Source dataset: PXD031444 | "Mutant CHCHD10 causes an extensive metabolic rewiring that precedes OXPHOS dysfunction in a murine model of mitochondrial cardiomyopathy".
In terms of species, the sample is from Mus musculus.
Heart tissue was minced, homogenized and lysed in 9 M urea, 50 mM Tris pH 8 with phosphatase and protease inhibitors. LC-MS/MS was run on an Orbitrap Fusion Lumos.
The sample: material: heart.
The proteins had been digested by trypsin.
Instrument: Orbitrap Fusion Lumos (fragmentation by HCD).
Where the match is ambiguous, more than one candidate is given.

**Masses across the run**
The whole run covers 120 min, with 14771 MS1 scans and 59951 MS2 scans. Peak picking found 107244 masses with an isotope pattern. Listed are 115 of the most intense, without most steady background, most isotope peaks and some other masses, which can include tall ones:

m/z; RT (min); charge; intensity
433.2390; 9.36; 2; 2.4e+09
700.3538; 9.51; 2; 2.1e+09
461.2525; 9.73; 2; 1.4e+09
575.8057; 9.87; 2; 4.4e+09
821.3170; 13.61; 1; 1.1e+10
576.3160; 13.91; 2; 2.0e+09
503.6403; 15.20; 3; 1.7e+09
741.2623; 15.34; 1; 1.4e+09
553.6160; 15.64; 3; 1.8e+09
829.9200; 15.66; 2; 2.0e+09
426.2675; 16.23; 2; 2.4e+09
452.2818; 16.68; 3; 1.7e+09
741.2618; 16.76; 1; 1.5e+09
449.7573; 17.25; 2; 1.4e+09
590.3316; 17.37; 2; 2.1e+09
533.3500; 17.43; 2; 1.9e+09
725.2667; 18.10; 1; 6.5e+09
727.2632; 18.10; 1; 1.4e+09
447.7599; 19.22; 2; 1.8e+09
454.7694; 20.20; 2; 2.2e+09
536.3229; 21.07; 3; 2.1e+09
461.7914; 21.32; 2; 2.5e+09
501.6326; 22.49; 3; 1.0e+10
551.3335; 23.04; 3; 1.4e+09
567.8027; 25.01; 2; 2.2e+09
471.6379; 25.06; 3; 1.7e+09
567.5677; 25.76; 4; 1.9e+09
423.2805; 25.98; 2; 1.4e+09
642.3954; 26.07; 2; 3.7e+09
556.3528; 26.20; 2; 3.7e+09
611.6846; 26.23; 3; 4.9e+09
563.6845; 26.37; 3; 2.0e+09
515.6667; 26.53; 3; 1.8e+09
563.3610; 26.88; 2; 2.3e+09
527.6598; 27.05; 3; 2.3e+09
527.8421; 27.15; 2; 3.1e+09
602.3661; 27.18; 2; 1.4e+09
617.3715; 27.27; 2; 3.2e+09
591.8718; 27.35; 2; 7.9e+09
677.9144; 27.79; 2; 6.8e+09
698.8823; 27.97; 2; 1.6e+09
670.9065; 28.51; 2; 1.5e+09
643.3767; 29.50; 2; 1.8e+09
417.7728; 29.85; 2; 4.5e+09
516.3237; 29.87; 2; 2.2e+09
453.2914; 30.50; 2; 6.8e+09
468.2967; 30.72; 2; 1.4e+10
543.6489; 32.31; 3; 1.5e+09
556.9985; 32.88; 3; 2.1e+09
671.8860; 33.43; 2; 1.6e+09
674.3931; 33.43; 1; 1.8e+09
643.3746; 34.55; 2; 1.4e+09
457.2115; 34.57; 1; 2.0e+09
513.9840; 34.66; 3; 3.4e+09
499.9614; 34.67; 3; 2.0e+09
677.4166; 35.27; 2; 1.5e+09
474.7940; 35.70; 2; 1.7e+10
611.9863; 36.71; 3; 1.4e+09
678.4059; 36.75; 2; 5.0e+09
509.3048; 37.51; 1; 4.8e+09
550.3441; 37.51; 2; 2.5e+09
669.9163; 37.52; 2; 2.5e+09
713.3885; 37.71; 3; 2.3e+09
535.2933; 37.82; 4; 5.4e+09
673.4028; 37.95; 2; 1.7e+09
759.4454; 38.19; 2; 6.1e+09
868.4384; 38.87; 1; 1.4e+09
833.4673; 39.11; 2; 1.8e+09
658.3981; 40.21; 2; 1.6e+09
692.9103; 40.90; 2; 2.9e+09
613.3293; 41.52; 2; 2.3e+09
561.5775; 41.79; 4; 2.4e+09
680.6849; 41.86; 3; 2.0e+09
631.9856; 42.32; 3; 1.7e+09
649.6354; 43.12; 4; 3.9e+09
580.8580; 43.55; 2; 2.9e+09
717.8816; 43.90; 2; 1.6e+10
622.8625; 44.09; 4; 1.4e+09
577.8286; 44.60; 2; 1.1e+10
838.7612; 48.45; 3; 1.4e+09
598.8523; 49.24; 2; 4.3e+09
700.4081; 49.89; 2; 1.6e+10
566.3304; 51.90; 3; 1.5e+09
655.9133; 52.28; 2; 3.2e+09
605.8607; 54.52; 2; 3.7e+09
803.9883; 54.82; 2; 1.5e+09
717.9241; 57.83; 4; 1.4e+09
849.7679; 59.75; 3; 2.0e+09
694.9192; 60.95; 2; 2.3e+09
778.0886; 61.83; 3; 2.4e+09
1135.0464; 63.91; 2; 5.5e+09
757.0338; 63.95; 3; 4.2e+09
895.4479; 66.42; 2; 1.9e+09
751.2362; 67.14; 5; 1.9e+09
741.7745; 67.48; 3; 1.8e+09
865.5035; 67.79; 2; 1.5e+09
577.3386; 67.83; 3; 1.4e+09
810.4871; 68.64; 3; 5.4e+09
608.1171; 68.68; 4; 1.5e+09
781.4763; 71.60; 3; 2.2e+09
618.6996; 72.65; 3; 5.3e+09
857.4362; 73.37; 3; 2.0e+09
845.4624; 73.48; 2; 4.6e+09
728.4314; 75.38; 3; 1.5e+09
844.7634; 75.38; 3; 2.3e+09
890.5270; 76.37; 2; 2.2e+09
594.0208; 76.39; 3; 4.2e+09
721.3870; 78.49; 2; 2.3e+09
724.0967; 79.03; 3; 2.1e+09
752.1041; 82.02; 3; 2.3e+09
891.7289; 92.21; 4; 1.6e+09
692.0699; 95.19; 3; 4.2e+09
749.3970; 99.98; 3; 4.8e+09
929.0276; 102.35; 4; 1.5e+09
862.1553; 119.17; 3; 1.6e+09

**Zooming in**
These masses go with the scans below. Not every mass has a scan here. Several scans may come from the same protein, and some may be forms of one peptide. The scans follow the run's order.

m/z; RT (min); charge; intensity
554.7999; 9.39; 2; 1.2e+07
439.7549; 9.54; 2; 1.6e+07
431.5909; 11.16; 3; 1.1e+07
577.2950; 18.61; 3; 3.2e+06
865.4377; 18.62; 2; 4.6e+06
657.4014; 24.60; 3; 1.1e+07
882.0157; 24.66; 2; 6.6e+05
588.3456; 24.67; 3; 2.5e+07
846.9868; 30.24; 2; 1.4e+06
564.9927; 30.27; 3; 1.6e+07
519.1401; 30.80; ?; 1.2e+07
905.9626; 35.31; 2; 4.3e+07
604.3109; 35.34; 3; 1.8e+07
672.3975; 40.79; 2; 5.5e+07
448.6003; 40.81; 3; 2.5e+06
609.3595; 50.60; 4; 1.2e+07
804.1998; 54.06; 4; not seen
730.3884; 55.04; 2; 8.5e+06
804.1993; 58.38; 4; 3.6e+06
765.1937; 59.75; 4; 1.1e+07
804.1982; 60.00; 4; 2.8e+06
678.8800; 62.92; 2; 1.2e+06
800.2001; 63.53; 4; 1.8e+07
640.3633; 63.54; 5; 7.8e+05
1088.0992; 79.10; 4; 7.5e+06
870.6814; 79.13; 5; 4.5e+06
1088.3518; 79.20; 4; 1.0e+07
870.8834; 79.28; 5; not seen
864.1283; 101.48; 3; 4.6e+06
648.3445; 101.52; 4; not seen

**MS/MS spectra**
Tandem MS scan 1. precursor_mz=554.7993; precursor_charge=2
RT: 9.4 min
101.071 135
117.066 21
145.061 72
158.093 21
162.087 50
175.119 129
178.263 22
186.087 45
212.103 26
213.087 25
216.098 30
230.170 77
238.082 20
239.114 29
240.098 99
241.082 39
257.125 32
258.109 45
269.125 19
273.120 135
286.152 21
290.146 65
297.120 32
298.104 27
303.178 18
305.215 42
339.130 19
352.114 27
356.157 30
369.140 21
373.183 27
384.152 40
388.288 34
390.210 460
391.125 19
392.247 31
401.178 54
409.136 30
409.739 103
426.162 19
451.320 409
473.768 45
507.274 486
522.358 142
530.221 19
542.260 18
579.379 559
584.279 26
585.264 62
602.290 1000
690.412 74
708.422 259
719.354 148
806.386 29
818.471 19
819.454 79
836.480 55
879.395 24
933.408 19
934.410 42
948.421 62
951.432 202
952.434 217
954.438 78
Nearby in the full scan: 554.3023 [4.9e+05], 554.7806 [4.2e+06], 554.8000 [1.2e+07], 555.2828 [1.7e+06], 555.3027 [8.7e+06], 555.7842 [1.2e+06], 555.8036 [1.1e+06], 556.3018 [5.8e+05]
Sequence: SGQQEGAK[TMTpro]
Conf.: 0.99
From: Aldehyde dehydrogenase, mitochondrial (Aldh2, P47738)
Peak assignments:
101.07: immonium Q
117.07: a2
145.06: b2
240.10: int EGA-H2O
258.11: int EGA
273.12: b3
305.22: cleaved tag
373.18: a4
384.15: b4-NH3
401.18: b4
409.74: y5-H2O²⁺
451.32: y1
473.77: y6-H2O²⁺
522.36: y2
530.22: b5
579.38: y3
690.41: y4-H2O
708.42: y4
818.47: y5-H2O
819.45: y5-NH3
836.48: y5

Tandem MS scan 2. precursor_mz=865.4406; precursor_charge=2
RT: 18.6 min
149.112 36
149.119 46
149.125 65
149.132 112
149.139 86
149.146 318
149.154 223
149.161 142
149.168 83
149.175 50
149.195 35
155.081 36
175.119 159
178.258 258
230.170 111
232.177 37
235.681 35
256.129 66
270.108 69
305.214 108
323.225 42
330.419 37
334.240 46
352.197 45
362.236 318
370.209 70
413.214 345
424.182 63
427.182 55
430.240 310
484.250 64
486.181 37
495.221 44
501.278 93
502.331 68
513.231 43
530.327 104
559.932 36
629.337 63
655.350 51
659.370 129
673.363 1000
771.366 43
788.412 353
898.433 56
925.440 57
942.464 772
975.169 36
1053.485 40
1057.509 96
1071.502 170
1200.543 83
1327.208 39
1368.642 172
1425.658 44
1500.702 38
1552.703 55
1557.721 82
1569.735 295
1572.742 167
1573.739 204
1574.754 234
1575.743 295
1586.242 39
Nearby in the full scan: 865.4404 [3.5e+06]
Sequence: [TMTpro]-GPAEEPGDATAPGTR
Conf.: 0.99
From: Succinate dehydrogenase assembly factor 1, mitochondrial (Sdhaf1, Q3U276)
Peak assignments:
155.08: int PG
175.12: y1
256.13: int PGT
270.11: int PGD
305.21: cleaved tag
334.24: a1
362.24: b1
413.21: y4-NH3
427.18: int PAEE
430.24: y4
484.25: y5-NH3
501.28: y5
502.33: a3
513.23: int PGDATA
530.33: b3
655.35: y7-H2O
659.37: b4
673.36: y7
771.37: y8-NH3
788.41: b5
925.44: y10-NH3
942.46: y10
1053.49: y11-H2O
1057.51: b8
1071.50: y11
1200.54: y12
1368.64: y14

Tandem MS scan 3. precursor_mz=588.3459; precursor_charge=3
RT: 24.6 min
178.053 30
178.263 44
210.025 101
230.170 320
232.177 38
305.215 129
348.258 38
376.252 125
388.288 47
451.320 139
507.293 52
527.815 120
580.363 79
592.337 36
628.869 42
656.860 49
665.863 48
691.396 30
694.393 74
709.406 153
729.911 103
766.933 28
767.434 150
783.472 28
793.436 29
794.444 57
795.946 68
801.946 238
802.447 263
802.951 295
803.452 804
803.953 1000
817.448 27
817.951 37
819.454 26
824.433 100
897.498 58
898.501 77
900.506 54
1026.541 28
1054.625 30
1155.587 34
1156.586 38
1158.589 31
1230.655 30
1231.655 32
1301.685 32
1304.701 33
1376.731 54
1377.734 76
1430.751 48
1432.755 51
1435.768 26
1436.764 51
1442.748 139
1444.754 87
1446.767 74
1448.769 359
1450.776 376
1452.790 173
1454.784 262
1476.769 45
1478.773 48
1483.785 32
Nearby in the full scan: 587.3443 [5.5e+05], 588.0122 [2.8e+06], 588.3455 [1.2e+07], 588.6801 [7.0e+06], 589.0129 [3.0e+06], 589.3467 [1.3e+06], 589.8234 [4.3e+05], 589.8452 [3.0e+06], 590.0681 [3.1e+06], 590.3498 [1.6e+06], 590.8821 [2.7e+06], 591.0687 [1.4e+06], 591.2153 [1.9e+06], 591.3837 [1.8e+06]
Sequence: [TMTpro]-AMK[TMTpro]DEEK[TMTpro]
Conf.: 0.90
From: Tropomyosin beta chain (Tpm2, P58774) (or a close relative)
Peak assignments:
305.22: cleaved tag
348.26: a1
376.25: b1
451.32: y1
507.29: b2
527.82: b4²⁺
580.36: y2
592.34: b5²⁺
628.87: y5²⁺
656.86: b6²⁺
691.40: y3-H2O
694.39: y6²⁺
709.41: y3
824.43: y4
1054.63: b4

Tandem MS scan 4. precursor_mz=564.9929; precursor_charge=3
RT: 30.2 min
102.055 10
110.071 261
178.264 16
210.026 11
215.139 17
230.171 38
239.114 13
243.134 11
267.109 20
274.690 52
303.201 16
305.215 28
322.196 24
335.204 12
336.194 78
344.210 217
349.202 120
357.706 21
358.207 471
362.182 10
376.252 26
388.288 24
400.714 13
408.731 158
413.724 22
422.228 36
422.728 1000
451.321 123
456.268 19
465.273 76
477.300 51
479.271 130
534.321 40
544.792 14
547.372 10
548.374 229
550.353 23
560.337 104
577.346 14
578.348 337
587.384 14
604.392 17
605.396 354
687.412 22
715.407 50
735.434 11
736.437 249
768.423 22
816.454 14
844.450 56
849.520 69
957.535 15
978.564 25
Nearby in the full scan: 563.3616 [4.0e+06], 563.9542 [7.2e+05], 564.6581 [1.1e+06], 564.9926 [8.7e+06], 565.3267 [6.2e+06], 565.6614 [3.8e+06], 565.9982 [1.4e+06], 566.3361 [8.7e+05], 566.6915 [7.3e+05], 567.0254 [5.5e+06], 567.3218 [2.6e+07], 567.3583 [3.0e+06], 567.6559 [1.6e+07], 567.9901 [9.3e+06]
Sequence: [TMTpro]-ATTHEIMGPK[TMTpro]
Conf.: 0.99
From: Phosphatidylinositol-binding clathrin assembly protein (Picalm, Q7M6Y3)
Peak assignments:
102.06: immonium E
110.07: immonium H
215.14: int EI-CO
239.11: int TH
243.13: int EI
267.11: int HE
274.69: y2²⁺
303.20: y3²⁺
305.22: cleaved tag
349.20: b4-H2O²⁺
358.21: b4²⁺
376.25: b1
413.72: b5-H2O²⁺
422.73: b5²⁺
451.32: y1
477.30: b2
479.27: b6²⁺
544.79: b7²⁺
548.37: y2
550.35: a3
560.34: b3-H2O
578.35: b3
587.38: y3-H2O
605.40: y3
687.41: a4
715.41: b4
736.44: y4
816.45: a5
844.45: b5
849.52: y5
957.54: b6
978.56: y6

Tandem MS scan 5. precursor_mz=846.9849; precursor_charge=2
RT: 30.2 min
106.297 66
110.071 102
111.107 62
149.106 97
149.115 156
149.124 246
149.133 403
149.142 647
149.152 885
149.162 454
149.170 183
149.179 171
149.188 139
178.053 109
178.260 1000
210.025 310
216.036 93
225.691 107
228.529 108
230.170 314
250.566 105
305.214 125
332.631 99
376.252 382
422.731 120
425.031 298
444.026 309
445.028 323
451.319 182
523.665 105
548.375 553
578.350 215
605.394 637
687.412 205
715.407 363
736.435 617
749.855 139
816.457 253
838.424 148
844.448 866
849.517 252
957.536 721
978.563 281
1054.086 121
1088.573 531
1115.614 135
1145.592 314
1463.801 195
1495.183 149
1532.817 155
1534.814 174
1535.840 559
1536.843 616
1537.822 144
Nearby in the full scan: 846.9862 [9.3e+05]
Same neutral mass as scan 4, at another charge and at about the same time. The peaks in common include that scan's b5²⁺, b6, y1, y2, y3, y4, y5 and y6.
Sequence: [TMTpro]-ATTHEIMGPK[TMTpro]
Conf.: 0.99
From: Phosphatidylinositol-binding clathrin assembly protein (Picalm, Q7M6Y3)
Peak assignments:
110.07: immonium H
305.21: cleaved tag
376.25: b1
422.73: b5²⁺
451.32: y1
548.38: y2
578.35: b3
605.39: y3
687.41: a4
715.41: b4
736.44: y4
816.46: a5
844.45: b5
849.52: y5
957.54: b6
978.56: y6
1088.57: b7
1115.61: y7
1145.59: b8

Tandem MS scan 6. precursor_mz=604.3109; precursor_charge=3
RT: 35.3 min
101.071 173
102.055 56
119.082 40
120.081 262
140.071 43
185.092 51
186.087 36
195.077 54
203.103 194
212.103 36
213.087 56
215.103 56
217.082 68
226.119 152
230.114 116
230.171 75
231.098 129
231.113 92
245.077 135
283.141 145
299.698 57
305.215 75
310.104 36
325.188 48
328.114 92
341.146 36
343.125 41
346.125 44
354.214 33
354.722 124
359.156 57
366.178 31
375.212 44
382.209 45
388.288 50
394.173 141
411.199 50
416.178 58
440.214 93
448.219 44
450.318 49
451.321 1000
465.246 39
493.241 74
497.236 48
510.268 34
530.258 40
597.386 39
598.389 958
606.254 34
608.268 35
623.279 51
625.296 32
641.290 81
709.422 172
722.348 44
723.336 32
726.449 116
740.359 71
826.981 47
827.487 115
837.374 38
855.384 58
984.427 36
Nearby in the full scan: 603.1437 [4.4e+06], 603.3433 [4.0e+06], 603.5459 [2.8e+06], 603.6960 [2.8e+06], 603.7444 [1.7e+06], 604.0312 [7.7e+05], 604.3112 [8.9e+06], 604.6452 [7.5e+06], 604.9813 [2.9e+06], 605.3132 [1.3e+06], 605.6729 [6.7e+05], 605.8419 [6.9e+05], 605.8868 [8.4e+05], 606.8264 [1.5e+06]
Sequence: TEQGPQVDETQFK[TMTpro]
Conf.: 0.99
From: Aldehyde dehydrogenase, mitochondrial (Aldh2, P47738)
Peak assignments:
101.07: immonium Q
102.06: immonium E
120.08: immonium F
186.09: int QG
203.10: a2
212.10: int TQ-H2O
213.09: b2-H2O
215.10: int VD
217.08: int DE-CO
226.12: int PQ
230.11: int TQ
231.10: b2
245.08: int DE
283.14: int QGP
299.70: y2²⁺
305.22: cleaved tag
325.19: int PQV
328.11: int DET-H2O
341.15: b3-H2O
346.13: int DET
359.16: b3
382.21: int GPQV
411.20: int QGPQ
416.18: b4
440.21: int PQVD
451.32: y1
598.39: y2
623.28: b6-H2O
641.29: b6
709.42: y3-NH3
722.35: b7-H2O
723.34: b7-NH3
726.45: y3
740.36: b7
837.37: b8-H2O
855.38: b8
984.43: b9

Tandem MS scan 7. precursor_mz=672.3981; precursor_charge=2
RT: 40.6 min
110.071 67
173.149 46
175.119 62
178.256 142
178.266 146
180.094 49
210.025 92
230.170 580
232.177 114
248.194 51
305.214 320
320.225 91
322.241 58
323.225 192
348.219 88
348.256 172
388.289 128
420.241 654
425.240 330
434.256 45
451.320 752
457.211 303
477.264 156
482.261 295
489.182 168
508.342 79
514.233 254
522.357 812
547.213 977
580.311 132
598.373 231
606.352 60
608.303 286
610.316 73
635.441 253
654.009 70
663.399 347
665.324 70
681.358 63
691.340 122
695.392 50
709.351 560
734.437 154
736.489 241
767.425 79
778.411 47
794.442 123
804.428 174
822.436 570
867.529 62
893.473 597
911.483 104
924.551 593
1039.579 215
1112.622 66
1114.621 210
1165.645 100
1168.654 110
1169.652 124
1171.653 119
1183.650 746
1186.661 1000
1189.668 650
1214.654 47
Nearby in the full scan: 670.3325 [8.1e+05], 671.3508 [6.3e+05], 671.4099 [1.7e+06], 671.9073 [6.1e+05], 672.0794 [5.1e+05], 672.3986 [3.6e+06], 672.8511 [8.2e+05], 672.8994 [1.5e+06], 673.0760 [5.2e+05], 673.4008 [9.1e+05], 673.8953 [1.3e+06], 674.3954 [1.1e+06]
Sequence: [TMTpro]-DGMTIAK[TMTpro]
Conf.: 0.99
From: Aldehyde dehydrogenase, mitochondrial (Aldh2, P47738)
Peak assignments:
305.21: cleaved tag
420.24: b1
451.32: y1
477.26: b2
522.36: y2
580.31: a3
608.30: b3
635.44: y3
681.36: a4
691.34: b4-H2O
709.35: b4
736.49: y4
794.44: a5
804.43: b5-H2O
822.44: b5
867.53: y5
893.47: b6
924.55: y6

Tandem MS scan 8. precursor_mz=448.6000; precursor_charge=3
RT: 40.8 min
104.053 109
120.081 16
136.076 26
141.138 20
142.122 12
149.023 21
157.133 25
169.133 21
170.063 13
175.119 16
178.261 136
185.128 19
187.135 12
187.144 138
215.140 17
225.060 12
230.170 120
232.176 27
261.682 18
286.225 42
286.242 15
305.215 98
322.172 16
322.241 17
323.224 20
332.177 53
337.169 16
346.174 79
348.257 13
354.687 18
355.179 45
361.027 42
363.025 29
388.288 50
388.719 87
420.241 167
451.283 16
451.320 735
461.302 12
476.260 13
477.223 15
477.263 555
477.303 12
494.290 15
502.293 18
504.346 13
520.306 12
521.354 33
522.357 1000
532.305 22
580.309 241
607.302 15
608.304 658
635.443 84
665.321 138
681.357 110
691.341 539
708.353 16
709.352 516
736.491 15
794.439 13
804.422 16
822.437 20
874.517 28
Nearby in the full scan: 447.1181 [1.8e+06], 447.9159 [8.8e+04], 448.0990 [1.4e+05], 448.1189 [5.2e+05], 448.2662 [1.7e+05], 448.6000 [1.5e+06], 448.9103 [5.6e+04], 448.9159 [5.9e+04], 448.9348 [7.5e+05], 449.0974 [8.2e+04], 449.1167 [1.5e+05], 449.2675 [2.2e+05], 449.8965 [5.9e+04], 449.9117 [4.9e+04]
The same neutral mass as scan 7, in a different charge state and at about the same time. Shared peaks include that scan's b2, b3, b4, b5, y1, y2, y3 and y4.
Sequence: [TMTpro]-DGMTIAK[TMTpro]
Conf.: 0.99
From: Aldehyde dehydrogenase, mitochondrial (Aldh2, P47738)
Peak assignments:
104.05: immonium M
157.13: int IA-CO
185.13: int IA
187.14: int TI-CO
215.14: int TI
261.68: y2²⁺
305.22: cleaved tag
420.24: b1
451.32: y1
477.26: b2
504.35: y2-H2O
522.36: y2
580.31: a3
608.30: b3
635.44: y3
681.36: a4
691.34: b4-H2O
709.35: b4
736.49: y4
794.44: a5
804.42: b5-H2O
822.44: b5

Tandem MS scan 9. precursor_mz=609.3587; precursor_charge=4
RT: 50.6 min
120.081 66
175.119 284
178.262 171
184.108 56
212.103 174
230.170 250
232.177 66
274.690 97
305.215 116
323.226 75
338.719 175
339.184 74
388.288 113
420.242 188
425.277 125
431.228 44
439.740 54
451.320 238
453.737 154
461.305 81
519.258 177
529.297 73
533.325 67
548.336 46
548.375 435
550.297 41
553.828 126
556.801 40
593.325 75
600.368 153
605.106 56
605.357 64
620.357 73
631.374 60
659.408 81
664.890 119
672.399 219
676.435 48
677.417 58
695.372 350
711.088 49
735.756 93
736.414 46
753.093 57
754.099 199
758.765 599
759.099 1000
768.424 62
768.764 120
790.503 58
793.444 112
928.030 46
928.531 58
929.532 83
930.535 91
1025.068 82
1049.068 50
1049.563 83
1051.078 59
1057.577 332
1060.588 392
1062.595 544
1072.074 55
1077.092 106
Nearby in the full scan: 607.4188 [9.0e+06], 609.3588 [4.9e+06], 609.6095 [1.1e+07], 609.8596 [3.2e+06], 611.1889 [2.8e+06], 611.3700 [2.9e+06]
Sequence: [TMTpro]-DLSFK[TMTpro]EQELK[TMTpro]ER
Conf.: 0.99
From: Mitogen-activated protein kinase kinase kinase 20 (Map3k20, Q9ESL4)
Peak assignments:
120.08: immonium F
175.12: y1
305.22: cleaved tag
420.24: b1
425.28: y4²⁺
533.33: b2
553.83: y6²⁺
600.37: b5²⁺
605.11: prec-NH3⁴⁺
605.36: prec-NH3⁴⁺ isotope
620.36: b3
664.89: b6²⁺
672.40: y11³⁺
711.09: b10³⁺
754.10: b11³⁺
793.44: b8²⁺

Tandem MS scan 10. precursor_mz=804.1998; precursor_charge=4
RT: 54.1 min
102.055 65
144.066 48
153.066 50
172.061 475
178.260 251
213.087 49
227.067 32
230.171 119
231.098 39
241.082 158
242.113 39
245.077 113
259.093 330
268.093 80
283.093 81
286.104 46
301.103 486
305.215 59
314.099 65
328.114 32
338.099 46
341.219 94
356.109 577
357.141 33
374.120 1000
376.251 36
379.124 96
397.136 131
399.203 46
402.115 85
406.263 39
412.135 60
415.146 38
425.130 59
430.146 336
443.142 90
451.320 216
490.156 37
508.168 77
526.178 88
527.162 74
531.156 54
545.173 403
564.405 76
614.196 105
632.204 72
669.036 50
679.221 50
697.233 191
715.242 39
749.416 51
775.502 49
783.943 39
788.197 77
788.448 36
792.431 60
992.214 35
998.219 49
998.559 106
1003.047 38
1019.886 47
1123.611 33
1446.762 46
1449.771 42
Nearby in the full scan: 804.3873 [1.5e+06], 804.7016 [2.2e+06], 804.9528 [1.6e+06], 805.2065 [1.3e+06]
Sequence: [TMTpro]-AMK[TMTpro]DEEK[TMTpro]MELQEM[Oxidation]QLK[TMTpro]
Conf.: 0.85
From: Tropomyosin beta chain (Tpm2, P58774)
Peak assignments:
102.06: immonium E
305.22: cleaved tag
376.25: b1
451.32: y1
564.41: y2
669.04: b9³⁺
749.42: b11³⁺
775.50: y4-CH4SO
788.20: prec-CH4SO⁴⁺
788.45: prec-CH4SO⁴⁺ isotope
792.43: b12³⁺
1003.05: b9²⁺
1123.61: b11²⁺

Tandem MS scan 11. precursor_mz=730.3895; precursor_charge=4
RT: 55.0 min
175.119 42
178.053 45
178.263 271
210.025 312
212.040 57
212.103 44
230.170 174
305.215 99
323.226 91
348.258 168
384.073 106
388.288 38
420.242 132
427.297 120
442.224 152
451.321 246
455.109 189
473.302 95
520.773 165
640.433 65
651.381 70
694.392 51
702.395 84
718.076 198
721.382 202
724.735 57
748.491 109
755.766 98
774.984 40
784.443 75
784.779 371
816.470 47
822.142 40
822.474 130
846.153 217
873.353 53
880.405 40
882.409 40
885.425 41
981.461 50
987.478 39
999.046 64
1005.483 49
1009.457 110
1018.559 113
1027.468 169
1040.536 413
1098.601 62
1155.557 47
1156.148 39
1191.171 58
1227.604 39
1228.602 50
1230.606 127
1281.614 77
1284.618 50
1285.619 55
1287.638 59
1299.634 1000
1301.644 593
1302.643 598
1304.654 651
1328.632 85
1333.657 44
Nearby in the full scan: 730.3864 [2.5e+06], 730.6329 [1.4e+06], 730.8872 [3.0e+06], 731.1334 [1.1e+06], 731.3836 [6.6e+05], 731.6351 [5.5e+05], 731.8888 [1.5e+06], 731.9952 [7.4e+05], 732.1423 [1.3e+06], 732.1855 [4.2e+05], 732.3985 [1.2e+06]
Sequence: no confident match

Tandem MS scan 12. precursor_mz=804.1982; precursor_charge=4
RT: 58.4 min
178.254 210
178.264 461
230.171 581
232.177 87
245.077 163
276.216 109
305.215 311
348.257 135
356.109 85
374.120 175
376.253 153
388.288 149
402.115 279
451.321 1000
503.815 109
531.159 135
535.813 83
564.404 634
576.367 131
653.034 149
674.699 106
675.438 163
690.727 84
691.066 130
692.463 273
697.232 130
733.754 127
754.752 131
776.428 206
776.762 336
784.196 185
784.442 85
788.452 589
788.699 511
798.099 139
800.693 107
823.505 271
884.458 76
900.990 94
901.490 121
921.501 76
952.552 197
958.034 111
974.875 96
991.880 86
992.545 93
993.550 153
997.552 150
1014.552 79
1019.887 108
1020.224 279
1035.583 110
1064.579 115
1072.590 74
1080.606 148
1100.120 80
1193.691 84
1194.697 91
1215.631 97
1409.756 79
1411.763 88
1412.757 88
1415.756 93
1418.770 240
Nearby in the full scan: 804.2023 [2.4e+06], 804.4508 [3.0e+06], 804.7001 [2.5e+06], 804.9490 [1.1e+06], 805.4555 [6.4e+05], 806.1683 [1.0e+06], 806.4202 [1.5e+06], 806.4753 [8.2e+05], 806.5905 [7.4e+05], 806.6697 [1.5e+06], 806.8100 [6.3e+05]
The same precursor as scan 10, but 4 min later. A modification may sit on another residue here, which would move the fragments between the two sites. Shared peaks include scan 10's b1, y1 and y2.
Sequence: [TMTpro]-AM[Oxidation]K[TMTpro]DEEK[TMTpro]MELQEMQLK[TMTpro]
Conf.: 0.98
From: Tropomyosin beta chain (Tpm2, P58774)
Peak assignments:
305.22: cleaved tag
348.26: a1
356.11: int DEE-H2O
374.12: int DEE
376.25: b1
451.32: y1
535.81: b4²⁺
564.40: y2
675.44: y3-NH3
692.46: y3
754.75: b11³⁺
823.51: y4
952.55: y5
1072.59: y12²⁺
1080.61: y6
1193.69: y7
1194.70: y7 isotope

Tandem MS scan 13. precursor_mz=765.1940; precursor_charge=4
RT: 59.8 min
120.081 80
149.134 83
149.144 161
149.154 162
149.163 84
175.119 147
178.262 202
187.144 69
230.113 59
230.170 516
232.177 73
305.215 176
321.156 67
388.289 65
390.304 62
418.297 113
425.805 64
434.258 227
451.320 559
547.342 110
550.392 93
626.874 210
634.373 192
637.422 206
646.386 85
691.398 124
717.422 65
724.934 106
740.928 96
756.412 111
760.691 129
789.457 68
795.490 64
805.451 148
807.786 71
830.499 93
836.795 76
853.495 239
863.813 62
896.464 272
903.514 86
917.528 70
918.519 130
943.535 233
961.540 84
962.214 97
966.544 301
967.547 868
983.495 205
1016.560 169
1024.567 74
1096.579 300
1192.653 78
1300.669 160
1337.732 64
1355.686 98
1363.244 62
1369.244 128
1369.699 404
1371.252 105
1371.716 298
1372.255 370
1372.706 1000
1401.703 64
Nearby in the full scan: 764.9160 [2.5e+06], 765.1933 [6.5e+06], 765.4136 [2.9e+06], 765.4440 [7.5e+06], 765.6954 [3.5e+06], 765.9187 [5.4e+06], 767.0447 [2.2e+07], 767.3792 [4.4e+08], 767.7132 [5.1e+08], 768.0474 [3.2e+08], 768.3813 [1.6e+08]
Sequence: [TMTpro]-LK[TMTpro]GTEDEVEK[TMTpro]YSESVK[TMTpro]
Conf.: 0.99
From: Tropomyosin beta chain (Tpm2, P58774)
Peak assignments:
305.22: cleaved tag
390.30: a1
418.30: b1
425.81: b2²⁺
451.32: y1
550.39: y2
626.87: b6²⁺
637.42: y3
691.40: b7²⁺
724.93: y7²⁺
740.93: b8²⁺
760.69: prec-H2O⁴⁺
789.46: y8²⁺
805.45: b9²⁺
807.79: b13³⁺
836.80: b14³⁺
853.50: y5
903.51: y10²⁺
1016.56: y6

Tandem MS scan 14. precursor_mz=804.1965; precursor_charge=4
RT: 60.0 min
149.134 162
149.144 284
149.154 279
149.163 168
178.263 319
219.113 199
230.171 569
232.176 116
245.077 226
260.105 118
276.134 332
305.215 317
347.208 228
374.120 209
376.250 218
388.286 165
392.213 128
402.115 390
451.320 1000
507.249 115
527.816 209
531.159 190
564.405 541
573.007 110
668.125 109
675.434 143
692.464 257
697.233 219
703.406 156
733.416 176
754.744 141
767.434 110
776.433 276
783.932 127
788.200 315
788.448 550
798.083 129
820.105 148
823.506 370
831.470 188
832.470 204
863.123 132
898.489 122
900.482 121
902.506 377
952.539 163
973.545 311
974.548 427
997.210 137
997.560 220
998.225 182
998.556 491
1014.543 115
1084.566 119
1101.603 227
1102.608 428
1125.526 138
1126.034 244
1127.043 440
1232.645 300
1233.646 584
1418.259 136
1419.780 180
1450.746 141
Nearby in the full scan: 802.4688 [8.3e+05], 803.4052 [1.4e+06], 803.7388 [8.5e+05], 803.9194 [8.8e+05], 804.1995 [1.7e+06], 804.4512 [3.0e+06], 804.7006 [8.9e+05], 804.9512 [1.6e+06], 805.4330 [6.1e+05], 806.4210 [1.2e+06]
Same precursor as scan 12, but 2 min later. A modification may sit on another residue here, which would move the fragments between the two sites. Shared peaks include scan 12's b1, b11³⁺, y1, y2, y3, y4 and y5.
Sequence: [TMTpro]-AMK[TMTpro]DEEK[TMTpro]M[Oxidation]ELQEMQLK[TMTpro]
Conf.: 0.85
From: Tropomyosin beta chain (Tpm2, P58774)
Peak assignments:
305.22: cleaved tag
374.12: int DEE
376.25: b1
451.32: y1
527.82: b4²⁺
564.41: y2
675.43: y3-NH3
692.46: y3
754.74: b11³⁺
788.20: prec-CH4SO⁴⁺
788.45: prec-CH4SO⁴⁺ isotope
823.51: y4
952.54: y5
1419.78: y15²⁺

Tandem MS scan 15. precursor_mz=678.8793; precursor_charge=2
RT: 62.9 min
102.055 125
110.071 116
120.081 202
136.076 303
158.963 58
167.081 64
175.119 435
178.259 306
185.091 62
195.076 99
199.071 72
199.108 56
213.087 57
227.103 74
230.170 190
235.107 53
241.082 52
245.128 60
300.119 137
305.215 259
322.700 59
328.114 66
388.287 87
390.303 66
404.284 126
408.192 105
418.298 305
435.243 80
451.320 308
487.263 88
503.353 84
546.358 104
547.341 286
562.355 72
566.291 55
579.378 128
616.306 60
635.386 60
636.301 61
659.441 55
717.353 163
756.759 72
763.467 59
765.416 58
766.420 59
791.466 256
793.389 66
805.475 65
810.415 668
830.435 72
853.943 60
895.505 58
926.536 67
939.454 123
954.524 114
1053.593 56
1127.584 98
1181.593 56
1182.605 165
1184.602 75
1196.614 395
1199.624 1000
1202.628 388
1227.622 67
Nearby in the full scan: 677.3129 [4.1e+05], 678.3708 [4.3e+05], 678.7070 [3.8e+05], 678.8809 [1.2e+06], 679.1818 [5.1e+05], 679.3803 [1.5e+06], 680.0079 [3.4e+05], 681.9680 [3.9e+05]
Sequence: [TMTpro]-LEPFYVER
Conf.: 0.99
From: Dipeptidyl peptidase 8 (Dpp8, Q80YA7)
Peak assignments:
102.06: immonium E
120.08: immonium F
136.08: immonium Y
175.12: y1
305.22: cleaved tag
390.30: a1
408.19: int PFY
418.30: b1
547.34: b2
566.29: y4
636.30: int PFYVE
763.47: a4
791.47: b4
793.39: y6-NH3
810.42: y6
926.54: a5
939.45: y7
954.52: b5
1053.59: b6

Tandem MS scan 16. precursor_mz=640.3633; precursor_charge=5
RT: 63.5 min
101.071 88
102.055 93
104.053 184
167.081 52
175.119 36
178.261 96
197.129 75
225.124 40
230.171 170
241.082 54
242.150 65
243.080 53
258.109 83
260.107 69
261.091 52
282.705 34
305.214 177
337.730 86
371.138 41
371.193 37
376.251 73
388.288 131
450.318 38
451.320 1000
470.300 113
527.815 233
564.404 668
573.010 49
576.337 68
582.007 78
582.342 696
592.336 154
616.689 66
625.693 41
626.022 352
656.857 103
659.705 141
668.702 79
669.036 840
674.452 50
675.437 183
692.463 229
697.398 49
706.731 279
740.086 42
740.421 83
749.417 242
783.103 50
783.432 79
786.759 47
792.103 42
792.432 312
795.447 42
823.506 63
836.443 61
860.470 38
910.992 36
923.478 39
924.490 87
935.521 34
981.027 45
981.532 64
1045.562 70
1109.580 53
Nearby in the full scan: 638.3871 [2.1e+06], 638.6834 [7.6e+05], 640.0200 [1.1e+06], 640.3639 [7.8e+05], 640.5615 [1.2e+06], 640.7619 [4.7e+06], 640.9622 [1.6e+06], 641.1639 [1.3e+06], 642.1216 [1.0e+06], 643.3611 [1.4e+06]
Compared with scan 14, this peptide measures about 15.98 Da lighter. Recurring here: that scan's b1, b4²⁺, y1, y2, y3 and y4. Shifted by that mass, divided by the ion's charge: that scan's b11³⁺ to 749.42.
Sequence: [TMTpro]-AMK[TMTpro]DEEK[TMTpro]MELQEMQLK[TMTpro]
Conf.: 0.99
From: Tropomyosin beta chain (Tpm2, P58774)
Peak assignments:
101.07: immonium Q
102.06: immonium E
104.05: immonium M
242.15: int LQ
243.08: int ME-H2O
258.11: int QE
260.11: int MQ
261.09: int ME
282.71: y2²⁺
305.21: cleaved tag
371.19: int ELQ
376.25: b1
451.32: y1
470.30: b3²⁺
527.82: b4²⁺
564.40: y2
582.34: b7³⁺
592.34: b5²⁺
626.02: b8³⁺
656.86: b6²⁺
669.04: b9³⁺
674.45: y3-H2O
675.44: y3-NH3
692.46: y3
706.73: b10³⁺
749.42: b11³⁺
792.43: b12³⁺
823.51: y4
935.52: y5-NH3

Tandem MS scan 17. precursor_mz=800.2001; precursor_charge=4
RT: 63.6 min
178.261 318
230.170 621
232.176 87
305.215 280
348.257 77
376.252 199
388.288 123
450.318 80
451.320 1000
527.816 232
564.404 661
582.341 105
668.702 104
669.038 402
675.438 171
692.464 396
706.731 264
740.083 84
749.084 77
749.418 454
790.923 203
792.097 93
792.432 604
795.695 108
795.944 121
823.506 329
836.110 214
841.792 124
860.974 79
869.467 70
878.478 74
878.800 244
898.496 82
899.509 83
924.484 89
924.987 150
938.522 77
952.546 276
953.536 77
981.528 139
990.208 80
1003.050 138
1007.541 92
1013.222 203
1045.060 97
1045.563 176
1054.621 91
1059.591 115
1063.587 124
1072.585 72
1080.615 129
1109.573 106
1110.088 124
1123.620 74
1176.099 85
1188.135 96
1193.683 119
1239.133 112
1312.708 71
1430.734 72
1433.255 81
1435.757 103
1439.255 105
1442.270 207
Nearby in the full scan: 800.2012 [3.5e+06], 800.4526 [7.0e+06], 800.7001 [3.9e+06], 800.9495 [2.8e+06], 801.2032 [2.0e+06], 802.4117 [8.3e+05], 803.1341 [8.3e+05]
Same neutral mass as scan 16, at another charge and at about the same time. Recurring here: scan 16's b9³⁺, b10³⁺, b11³⁺, b12³⁺, y1, y2, y3 and y4.
Sequence: [TMTpro]-AMK[TMTpro]DEEK[TMTpro]MELQEMQLK[TMTpro]
Conf.: 0.99
From: Tropomyosin beta chain (Tpm2, P58774)
Peak assignments:
305.22: cleaved tag
348.26: a1
376.25: b1
451.32: y1
527.82: b4²⁺
564.40: y2
582.34: b7³⁺
669.04: b9³⁺
675.44: y3-NH3
692.46: y3
706.73: b10³⁺
749.42: b11³⁺
792.43: b12³⁺
795.70: prec-H2O⁴⁺
795.94: prec-NH3⁴⁺
823.51: y4
836.11: b13³⁺
878.80: b14³⁺
938.52: b8²⁺
952.55: y5
1003.05: b9²⁺
1054.62: b4
1059.59: b10²⁺
1063.59: y6-NH3
1072.59: y12²⁺
1080.62: y6
1123.62: b11²⁺
1188.14: b12²⁺
1193.68: y7
1312.71: b6
1435.76: y9-H2O

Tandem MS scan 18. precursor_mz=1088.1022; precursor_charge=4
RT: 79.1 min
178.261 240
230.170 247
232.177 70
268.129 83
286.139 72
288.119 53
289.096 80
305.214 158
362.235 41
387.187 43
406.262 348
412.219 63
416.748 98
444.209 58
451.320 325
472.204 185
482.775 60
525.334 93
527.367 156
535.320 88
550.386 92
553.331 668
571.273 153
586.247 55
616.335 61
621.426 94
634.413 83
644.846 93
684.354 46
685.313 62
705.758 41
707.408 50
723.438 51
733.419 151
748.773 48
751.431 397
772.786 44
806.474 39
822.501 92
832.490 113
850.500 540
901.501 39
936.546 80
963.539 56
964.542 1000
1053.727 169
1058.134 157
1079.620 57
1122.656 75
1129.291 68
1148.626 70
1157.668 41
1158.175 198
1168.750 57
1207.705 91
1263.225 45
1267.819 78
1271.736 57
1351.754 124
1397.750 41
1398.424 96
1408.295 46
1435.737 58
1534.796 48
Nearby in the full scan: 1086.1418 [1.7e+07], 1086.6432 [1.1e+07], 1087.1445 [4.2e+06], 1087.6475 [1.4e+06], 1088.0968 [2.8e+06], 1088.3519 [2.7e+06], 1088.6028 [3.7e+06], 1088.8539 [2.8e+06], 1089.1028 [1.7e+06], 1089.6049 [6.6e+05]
Sequence: [TMTpro]-TFPTVNPSTGEVIC[Carbamidomethyl]QVAEGNK[TMTpro]EDVDK[TMTpro]AVK[TMTpro]
Conf.: 0.99
From: Aldehyde dehydrogenase, mitochondrial (Aldh2, P47738)
Peak assignments:
268.13: int PST-H2O
286.14: int PST
288.12: int TGE
289.10: int C[Carbamidomethyl]Q
305.21: cleaved tag
387.19: int TGEV
406.26: b1
412.22: int PTVN
451.32: y1
472.20: int PSTGE
525.33: a2
527.37: y4²⁺
535.32: b2-H2O
550.39: y2
553.33: b2
571.27: int PSTGEV
621.43: y3
634.41: y6²⁺
705.76: y11³⁺
723.44: a4
733.42: b4-H2O
748.77: y12³⁺
751.43: b4
822.50: a5
832.49: b5-H2O
850.50: b5
901.50: y16³⁺
936.55: a6
964.54: b6
1053.73: y4
1058.13: y11²⁺
1122.66: y12²⁺
1129.29: y23³⁺
1148.63: b8
1158.18: y13²⁺
1168.75: y5
1207.71: y14²⁺
1263.23: y15-NH3²⁺
1267.82: y6
1271.74: y15²⁺
1351.75: y16²⁺
1408.30: y17²⁺
1435.74: b11
1534.80: b12

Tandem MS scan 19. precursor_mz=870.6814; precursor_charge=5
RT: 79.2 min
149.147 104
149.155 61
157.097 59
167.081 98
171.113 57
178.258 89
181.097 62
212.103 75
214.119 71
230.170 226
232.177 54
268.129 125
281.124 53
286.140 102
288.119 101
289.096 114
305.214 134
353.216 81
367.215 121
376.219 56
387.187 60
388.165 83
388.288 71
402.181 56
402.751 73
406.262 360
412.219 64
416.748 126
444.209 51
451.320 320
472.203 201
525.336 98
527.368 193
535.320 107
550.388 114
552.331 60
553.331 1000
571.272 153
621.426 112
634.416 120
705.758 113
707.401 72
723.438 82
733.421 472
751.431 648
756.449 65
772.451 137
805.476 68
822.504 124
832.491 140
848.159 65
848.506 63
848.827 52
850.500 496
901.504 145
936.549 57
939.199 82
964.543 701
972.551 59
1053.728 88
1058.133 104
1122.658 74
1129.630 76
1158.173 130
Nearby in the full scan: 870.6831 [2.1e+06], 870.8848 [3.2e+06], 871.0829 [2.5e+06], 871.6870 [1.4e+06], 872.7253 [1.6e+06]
Same neutral mass as scan 18, at another charge and at about the same time. Shared peaks include scan 18's y4, y4²⁺, y6²⁺, y11²⁺, y11³⁺, y12²⁺, y13²⁺ and y16³⁺.
Sequence: [TMTpro]-TFPTVNPSTGEVIC[Carbamidomethyl]QVAEGNK[TMTpro]EDVDK[TMTpro]AVK[TMTpro]
Conf.: 0.99
From: Aldehyde dehydrogenase, mitochondrial (Aldh2, P47738)
Peak assignments:
171.11: int VA
212.10: int NP
214.12: int VN
268.13: int PST-H2O
286.14: int PST
288.12: int TGE
289.10: int C[Carbamidomethyl]Q
305.21: cleaved tag
387.19: int TGEV
388.17: int C[Carbamidomethyl]QV
402.18: int IC[Carbamidomethyl]Q
406.26: b1
412.22: int PTVN
451.32: y1
472.20: int PSTGE
525.34: a2
527.37: y4²⁺
535.32: b2-H2O
550.39: y2
553.33: b2
571.27: int PSTGEV
621.43: y3
634.42: y6²⁺
705.76: y11³⁺
723.44: a4
733.42: b4-H2O
751.43: b4
756.45: y8²⁺
772.45: y13³⁺
805.48: y14³⁺
822.50: a5
832.49: b5-H2O
848.16: y15³⁺
850.50: b5
901.50: y16³⁺
936.55: a6
939.20: y17³⁺
964.54: b6
1053.73: y4
1058.13: y11²⁺
1122.66: y12²⁺
1158.17: y13²⁺

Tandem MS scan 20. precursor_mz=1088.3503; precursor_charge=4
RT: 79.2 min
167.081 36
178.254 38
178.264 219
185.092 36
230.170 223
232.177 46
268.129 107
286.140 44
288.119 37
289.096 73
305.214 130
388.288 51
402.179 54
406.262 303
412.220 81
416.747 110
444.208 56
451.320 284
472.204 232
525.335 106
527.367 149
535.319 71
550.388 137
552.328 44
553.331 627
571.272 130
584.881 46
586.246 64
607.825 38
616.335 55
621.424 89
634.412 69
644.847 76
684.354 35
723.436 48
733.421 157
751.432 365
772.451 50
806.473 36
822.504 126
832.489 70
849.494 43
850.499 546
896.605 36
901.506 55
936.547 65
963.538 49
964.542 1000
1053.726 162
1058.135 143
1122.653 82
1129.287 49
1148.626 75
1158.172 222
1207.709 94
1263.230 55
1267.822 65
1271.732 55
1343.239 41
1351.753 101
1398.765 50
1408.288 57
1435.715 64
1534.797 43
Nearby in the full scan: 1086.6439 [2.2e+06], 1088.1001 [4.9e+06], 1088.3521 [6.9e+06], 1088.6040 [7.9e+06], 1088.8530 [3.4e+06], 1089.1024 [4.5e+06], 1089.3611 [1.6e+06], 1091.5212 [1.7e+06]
Sequence: [TMTpro]-TFPTVNPSTGEVIC[Carbamidomethyl]QVAEGNK[TMTpro]EDVDK[TMTpro]AVK[TMTpro] picked at isotope +1
Conf.: 0.99
From: Aldehyde dehydrogenase, mitochondrial (Aldh2, P47738)
Peak assignments:
167.08: int PS-H2O
185.09: int PS
268.13: int PST-H2O
286.14: int PST
288.12: int TGE
289.10: int C[Carbamidomethyl]Q
305.21: cleaved tag
402.18: int IC[Carbamidomethyl]Q
406.26: b1
412.22: int PTVN
451.32: y1
472.20: int PSTGE
525.34: a2
527.37: y4²⁺
535.32: b2-H2O
550.39: y2
553.33: b2
571.27: int PSTGEV
584.88: y5²⁺
621.42: y3
634.41: y6²⁺
723.44: a4
733.42: b4-H2O
751.43: b4
772.45: y13³⁺
822.50: a5
832.49: b5-H2O
850.50: b5
901.51: y16³⁺
936.55: a6
964.54: b6
1053.73: y4
1058.14: y11²⁺
1122.65: y12²⁺
1129.29: y23³⁺
1148.63: b8
1158.17: y13²⁺
1207.71: y14²⁺
1263.23: y15-NH3²⁺
1267.82: y6
1271.73: y15²⁺
1343.24: y16-NH3²⁺
1351.75: y16²⁺
1408.29: y17²⁺
1534.80: b12

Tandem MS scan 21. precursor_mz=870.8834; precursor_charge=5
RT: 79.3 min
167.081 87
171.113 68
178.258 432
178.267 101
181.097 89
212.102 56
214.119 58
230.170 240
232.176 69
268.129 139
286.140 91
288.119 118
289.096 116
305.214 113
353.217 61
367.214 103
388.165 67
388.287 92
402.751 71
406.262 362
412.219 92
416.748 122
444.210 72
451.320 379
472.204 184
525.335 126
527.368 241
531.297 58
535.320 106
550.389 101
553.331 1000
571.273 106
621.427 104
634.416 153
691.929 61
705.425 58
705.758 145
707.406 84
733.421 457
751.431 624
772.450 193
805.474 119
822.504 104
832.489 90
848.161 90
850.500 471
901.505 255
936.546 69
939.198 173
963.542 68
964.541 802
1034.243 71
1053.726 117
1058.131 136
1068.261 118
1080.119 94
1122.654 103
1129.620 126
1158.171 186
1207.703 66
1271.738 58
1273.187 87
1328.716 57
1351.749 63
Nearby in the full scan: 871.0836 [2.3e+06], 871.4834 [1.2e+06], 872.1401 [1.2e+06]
Sequence: [TMTpro]-TFPTVNPSTGEVIC[Carbamidomethyl]QVAEGNK[TMTpro]EDVDK[TMTpro]AVK[TMTpro] picked at isotope +1
Conf.: 0.99
From: Aldehyde dehydrogenase, mitochondrial (Aldh2, P47738)
Peak assignments:
171.11: int VA
212.10: int NP
214.12: int VN
268.13: int PST-H2O
286.14: int PST
288.12: int TGE
289.10: int C[Carbamidomethyl]Q
305.21: cleaved tag
388.17: int C[Carbamidomethyl]QV
406.26: b1
412.22: int PTVN
451.32: y1
472.20: int PSTGE
525.34: a2
527.37: y4²⁺
535.32: b2-H2O
550.39: y2
553.33: b2
571.27: int PSTGEV
621.43: y3
634.42: y6²⁺
691.93: y7²⁺
705.76: y11³⁺
733.42: b4-H2O
751.43: b4
772.45: y13³⁺
805.47: y14³⁺
822.50: a5
832.49: b5-H2O
848.16: y15³⁺
850.50: b5
901.51: y16³⁺
936.55: a6
939.20: y17³⁺
964.54: b6
1034.24: y20³⁺
1053.73: y4
1058.13: y11²⁺
1122.65: y12²⁺
1158.17: y13²⁺
1207.70: y14²⁺
1271.74: y15²⁺
1351.75: y16²⁺

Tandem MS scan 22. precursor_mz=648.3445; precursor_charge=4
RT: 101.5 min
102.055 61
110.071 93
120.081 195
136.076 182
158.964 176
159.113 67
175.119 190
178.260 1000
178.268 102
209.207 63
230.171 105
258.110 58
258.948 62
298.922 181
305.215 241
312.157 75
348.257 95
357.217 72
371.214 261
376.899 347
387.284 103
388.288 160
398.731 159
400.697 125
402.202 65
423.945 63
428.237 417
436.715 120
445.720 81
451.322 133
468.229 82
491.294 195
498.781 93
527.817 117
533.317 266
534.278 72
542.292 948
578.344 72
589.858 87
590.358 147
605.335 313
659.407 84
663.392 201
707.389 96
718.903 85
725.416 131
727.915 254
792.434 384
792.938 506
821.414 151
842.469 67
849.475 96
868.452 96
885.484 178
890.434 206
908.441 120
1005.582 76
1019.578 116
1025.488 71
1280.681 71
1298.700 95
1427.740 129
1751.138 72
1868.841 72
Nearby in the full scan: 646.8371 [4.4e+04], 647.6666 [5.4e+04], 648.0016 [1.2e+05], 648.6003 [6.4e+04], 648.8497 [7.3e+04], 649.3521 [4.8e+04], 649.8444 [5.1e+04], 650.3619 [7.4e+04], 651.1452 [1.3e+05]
Sequence: [TMTpro]-WNTDSVEEFLSEK[TMTpro]LER
Conf.: 0.99
From: Selenoprotein F (Selenof, Q9ERR7)
Peak assignments:
102.06: immonium E
120.08: immonium F
175.12: y1
305.22: cleaved tag
491.29: b1
533.32: y6²⁺
589.86: y7²⁺
605.34: b2
663.39: y8²⁺
718.90: y9-H2O²⁺
727.92: y9²⁺
792.43: y10²⁺
792.94: y10²⁺ isotope
821.41: b4
885.48: y12²⁺
890.43: b5-H2O
908.44: b5

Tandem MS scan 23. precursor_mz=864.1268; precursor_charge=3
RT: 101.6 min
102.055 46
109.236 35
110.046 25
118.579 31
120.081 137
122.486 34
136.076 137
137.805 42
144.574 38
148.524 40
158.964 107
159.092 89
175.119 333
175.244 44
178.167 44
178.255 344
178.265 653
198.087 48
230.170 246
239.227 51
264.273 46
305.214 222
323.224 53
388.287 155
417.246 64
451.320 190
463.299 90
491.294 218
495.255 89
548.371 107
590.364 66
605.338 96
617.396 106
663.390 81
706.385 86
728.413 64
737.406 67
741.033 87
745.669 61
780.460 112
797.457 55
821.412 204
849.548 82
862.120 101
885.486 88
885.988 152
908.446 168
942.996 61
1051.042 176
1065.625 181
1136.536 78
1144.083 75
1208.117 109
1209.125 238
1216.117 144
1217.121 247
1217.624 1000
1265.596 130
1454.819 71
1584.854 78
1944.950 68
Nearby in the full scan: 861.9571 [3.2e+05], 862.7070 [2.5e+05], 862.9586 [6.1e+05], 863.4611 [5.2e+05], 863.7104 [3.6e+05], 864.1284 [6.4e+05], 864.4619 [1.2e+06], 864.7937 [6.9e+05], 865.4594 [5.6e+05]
Same neutral mass as scan 22, at another charge and at about the same time. The peaks in common include scan 22's b1, b2, b4, b5, y1, y8²⁺ and y12²⁺.
Sequence: [TMTpro]-WNTDSVEEFLSEK[TMTpro]LER
Conf.: 0.99
From: Selenoprotein F (Selenof, Q9ERR7)
Peak assignments:
102.06: immonium E
120.08: immonium F
159.09: immonium W
175.12: y1
305.21: cleaved tag
417.25: y3
463.30: a1
491.29: b1
605.34: b2
663.39: y8²⁺
706.39: b3
821.41: b4
849.55: y4
885.49: y12²⁺
885.99: y12²⁺ isotope
908.45: b5
943.00: y13²⁺
1065.63: y6
1265.60: b8
1454.82: y9

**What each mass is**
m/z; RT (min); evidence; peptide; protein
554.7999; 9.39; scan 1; SGQQEGAK[TMTpro]; Aldh2
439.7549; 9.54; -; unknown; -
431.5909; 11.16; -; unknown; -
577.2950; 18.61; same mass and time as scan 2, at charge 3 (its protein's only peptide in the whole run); [TMTpro]-GPAEEPGDATAPGTR; Sdhaf1 (rests on one peptide)
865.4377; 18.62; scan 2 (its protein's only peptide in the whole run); [TMTpro]-GPAEEPGDATAPGTR; Sdhaf1 (rests on one peptide)
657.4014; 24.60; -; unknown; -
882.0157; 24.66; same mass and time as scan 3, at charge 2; [TMTpro]-AMK[TMTpro]DEEK[TMTpro]; Tpm2 (or a close relative)
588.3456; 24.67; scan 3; [TMTpro]-AMK[TMTpro]DEEK[TMTpro]; Tpm2 (or a close relative)
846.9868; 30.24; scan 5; [TMTpro]-ATTHEIMGPK[TMTpro]; Picalm
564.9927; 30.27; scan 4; [TMTpro]-ATTHEIMGPK[TMTpro]; Picalm
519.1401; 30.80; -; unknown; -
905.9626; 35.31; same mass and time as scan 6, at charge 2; TEQGPQVDETQFK[TMTpro]; Aldh2
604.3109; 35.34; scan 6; TEQGPQVDETQFK[TMTpro]; Aldh2
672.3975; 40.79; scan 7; [TMTpro]-DGMTIAK[TMTpro]; Aldh2
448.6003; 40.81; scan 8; [TMTpro]-DGMTIAK[TMTpro]; Aldh2
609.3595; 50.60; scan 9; [TMTpro]-DLSFK[TMTpro]EQELK[TMTpro]ER; Map3k20
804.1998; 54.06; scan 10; [TMTpro]-AMK[TMTpro]DEEK[TMTpro]MELQEM[Oxidation]QLK[TMTpro]; Tpm2
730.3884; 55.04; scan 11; unknown; -
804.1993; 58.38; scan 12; [TMTpro]-AM[Oxidation]K[TMTpro]DEEK[TMTpro]MELQEMQLK[TMTpro]; Tpm2
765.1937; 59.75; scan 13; [TMTpro]-LK[TMTpro]GTEDEVEK[TMTpro]YSESVK[TMTpro]; Tpm2
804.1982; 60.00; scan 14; [TMTpro]-AMK[TMTpro]DEEK[TMTpro]M[Oxidation]ELQEMQLK[TMTpro]; Tpm2
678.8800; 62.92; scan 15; [TMTpro]-LEPFYVER; Dpp8
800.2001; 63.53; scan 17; [TMTpro]-AMK[TMTpro]DEEK[TMTpro]MELQEMQLK[TMTpro]; Tpm2
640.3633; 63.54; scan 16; [TMTpro]-AMK[TMTpro]DEEK[TMTpro]MELQEMQLK[TMTpro]; Tpm2
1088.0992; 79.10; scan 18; [TMTpro]-TFPTVNPSTGEVIC[Carbamidomethyl]QVAEGNK[TMTpro]EDVDK[TMTpro]AVK[TMTpro]; Aldh2
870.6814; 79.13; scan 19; [TMTpro]-TFPTVNPSTGEVIC[Carbamidomethyl]QVAEGNK[TMTpro]EDVDK[TMTpro]AVK[TMTpro]; Aldh2
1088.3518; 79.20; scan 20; [TMTpro]-TFPTVNPSTGEVIC[Carbamidomethyl]QVAEGNK[TMTpro]EDVDK[TMTpro]AVK[TMTpro] picked at isotope +1; Aldh2
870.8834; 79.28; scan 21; [TMTpro]-TFPTVNPSTGEVIC[Carbamidomethyl]QVAEGNK[TMTpro]EDVDK[TMTpro]AVK[TMTpro] picked at isotope +1; Aldh2
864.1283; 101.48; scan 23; [TMTpro]-WNTDSVEEFLSEK[TMTpro]LER; Selenof
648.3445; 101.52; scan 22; [TMTpro]-WNTDSVEEFLSEK[TMTpro]LER; Selenof

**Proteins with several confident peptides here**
- Scans 1, 6, 7, 8, 18, 19, 20 and 21: 4 peptides of Aldehyde dehydrogenase, mitochondrial (Aldh2, P47738). These scans cover residues 55-83, 358-370, 378-385 and 410-416 of its 519 residues.
- Scans 3, 10, 12, 13, 14, 16 and 17: 3 peptides of Tropomyosin beta chain (Tpm2, P58774). These scans cover residues 50-65 and 134-149 of its 284 residues. 1 of the peptides could also come from a close relative.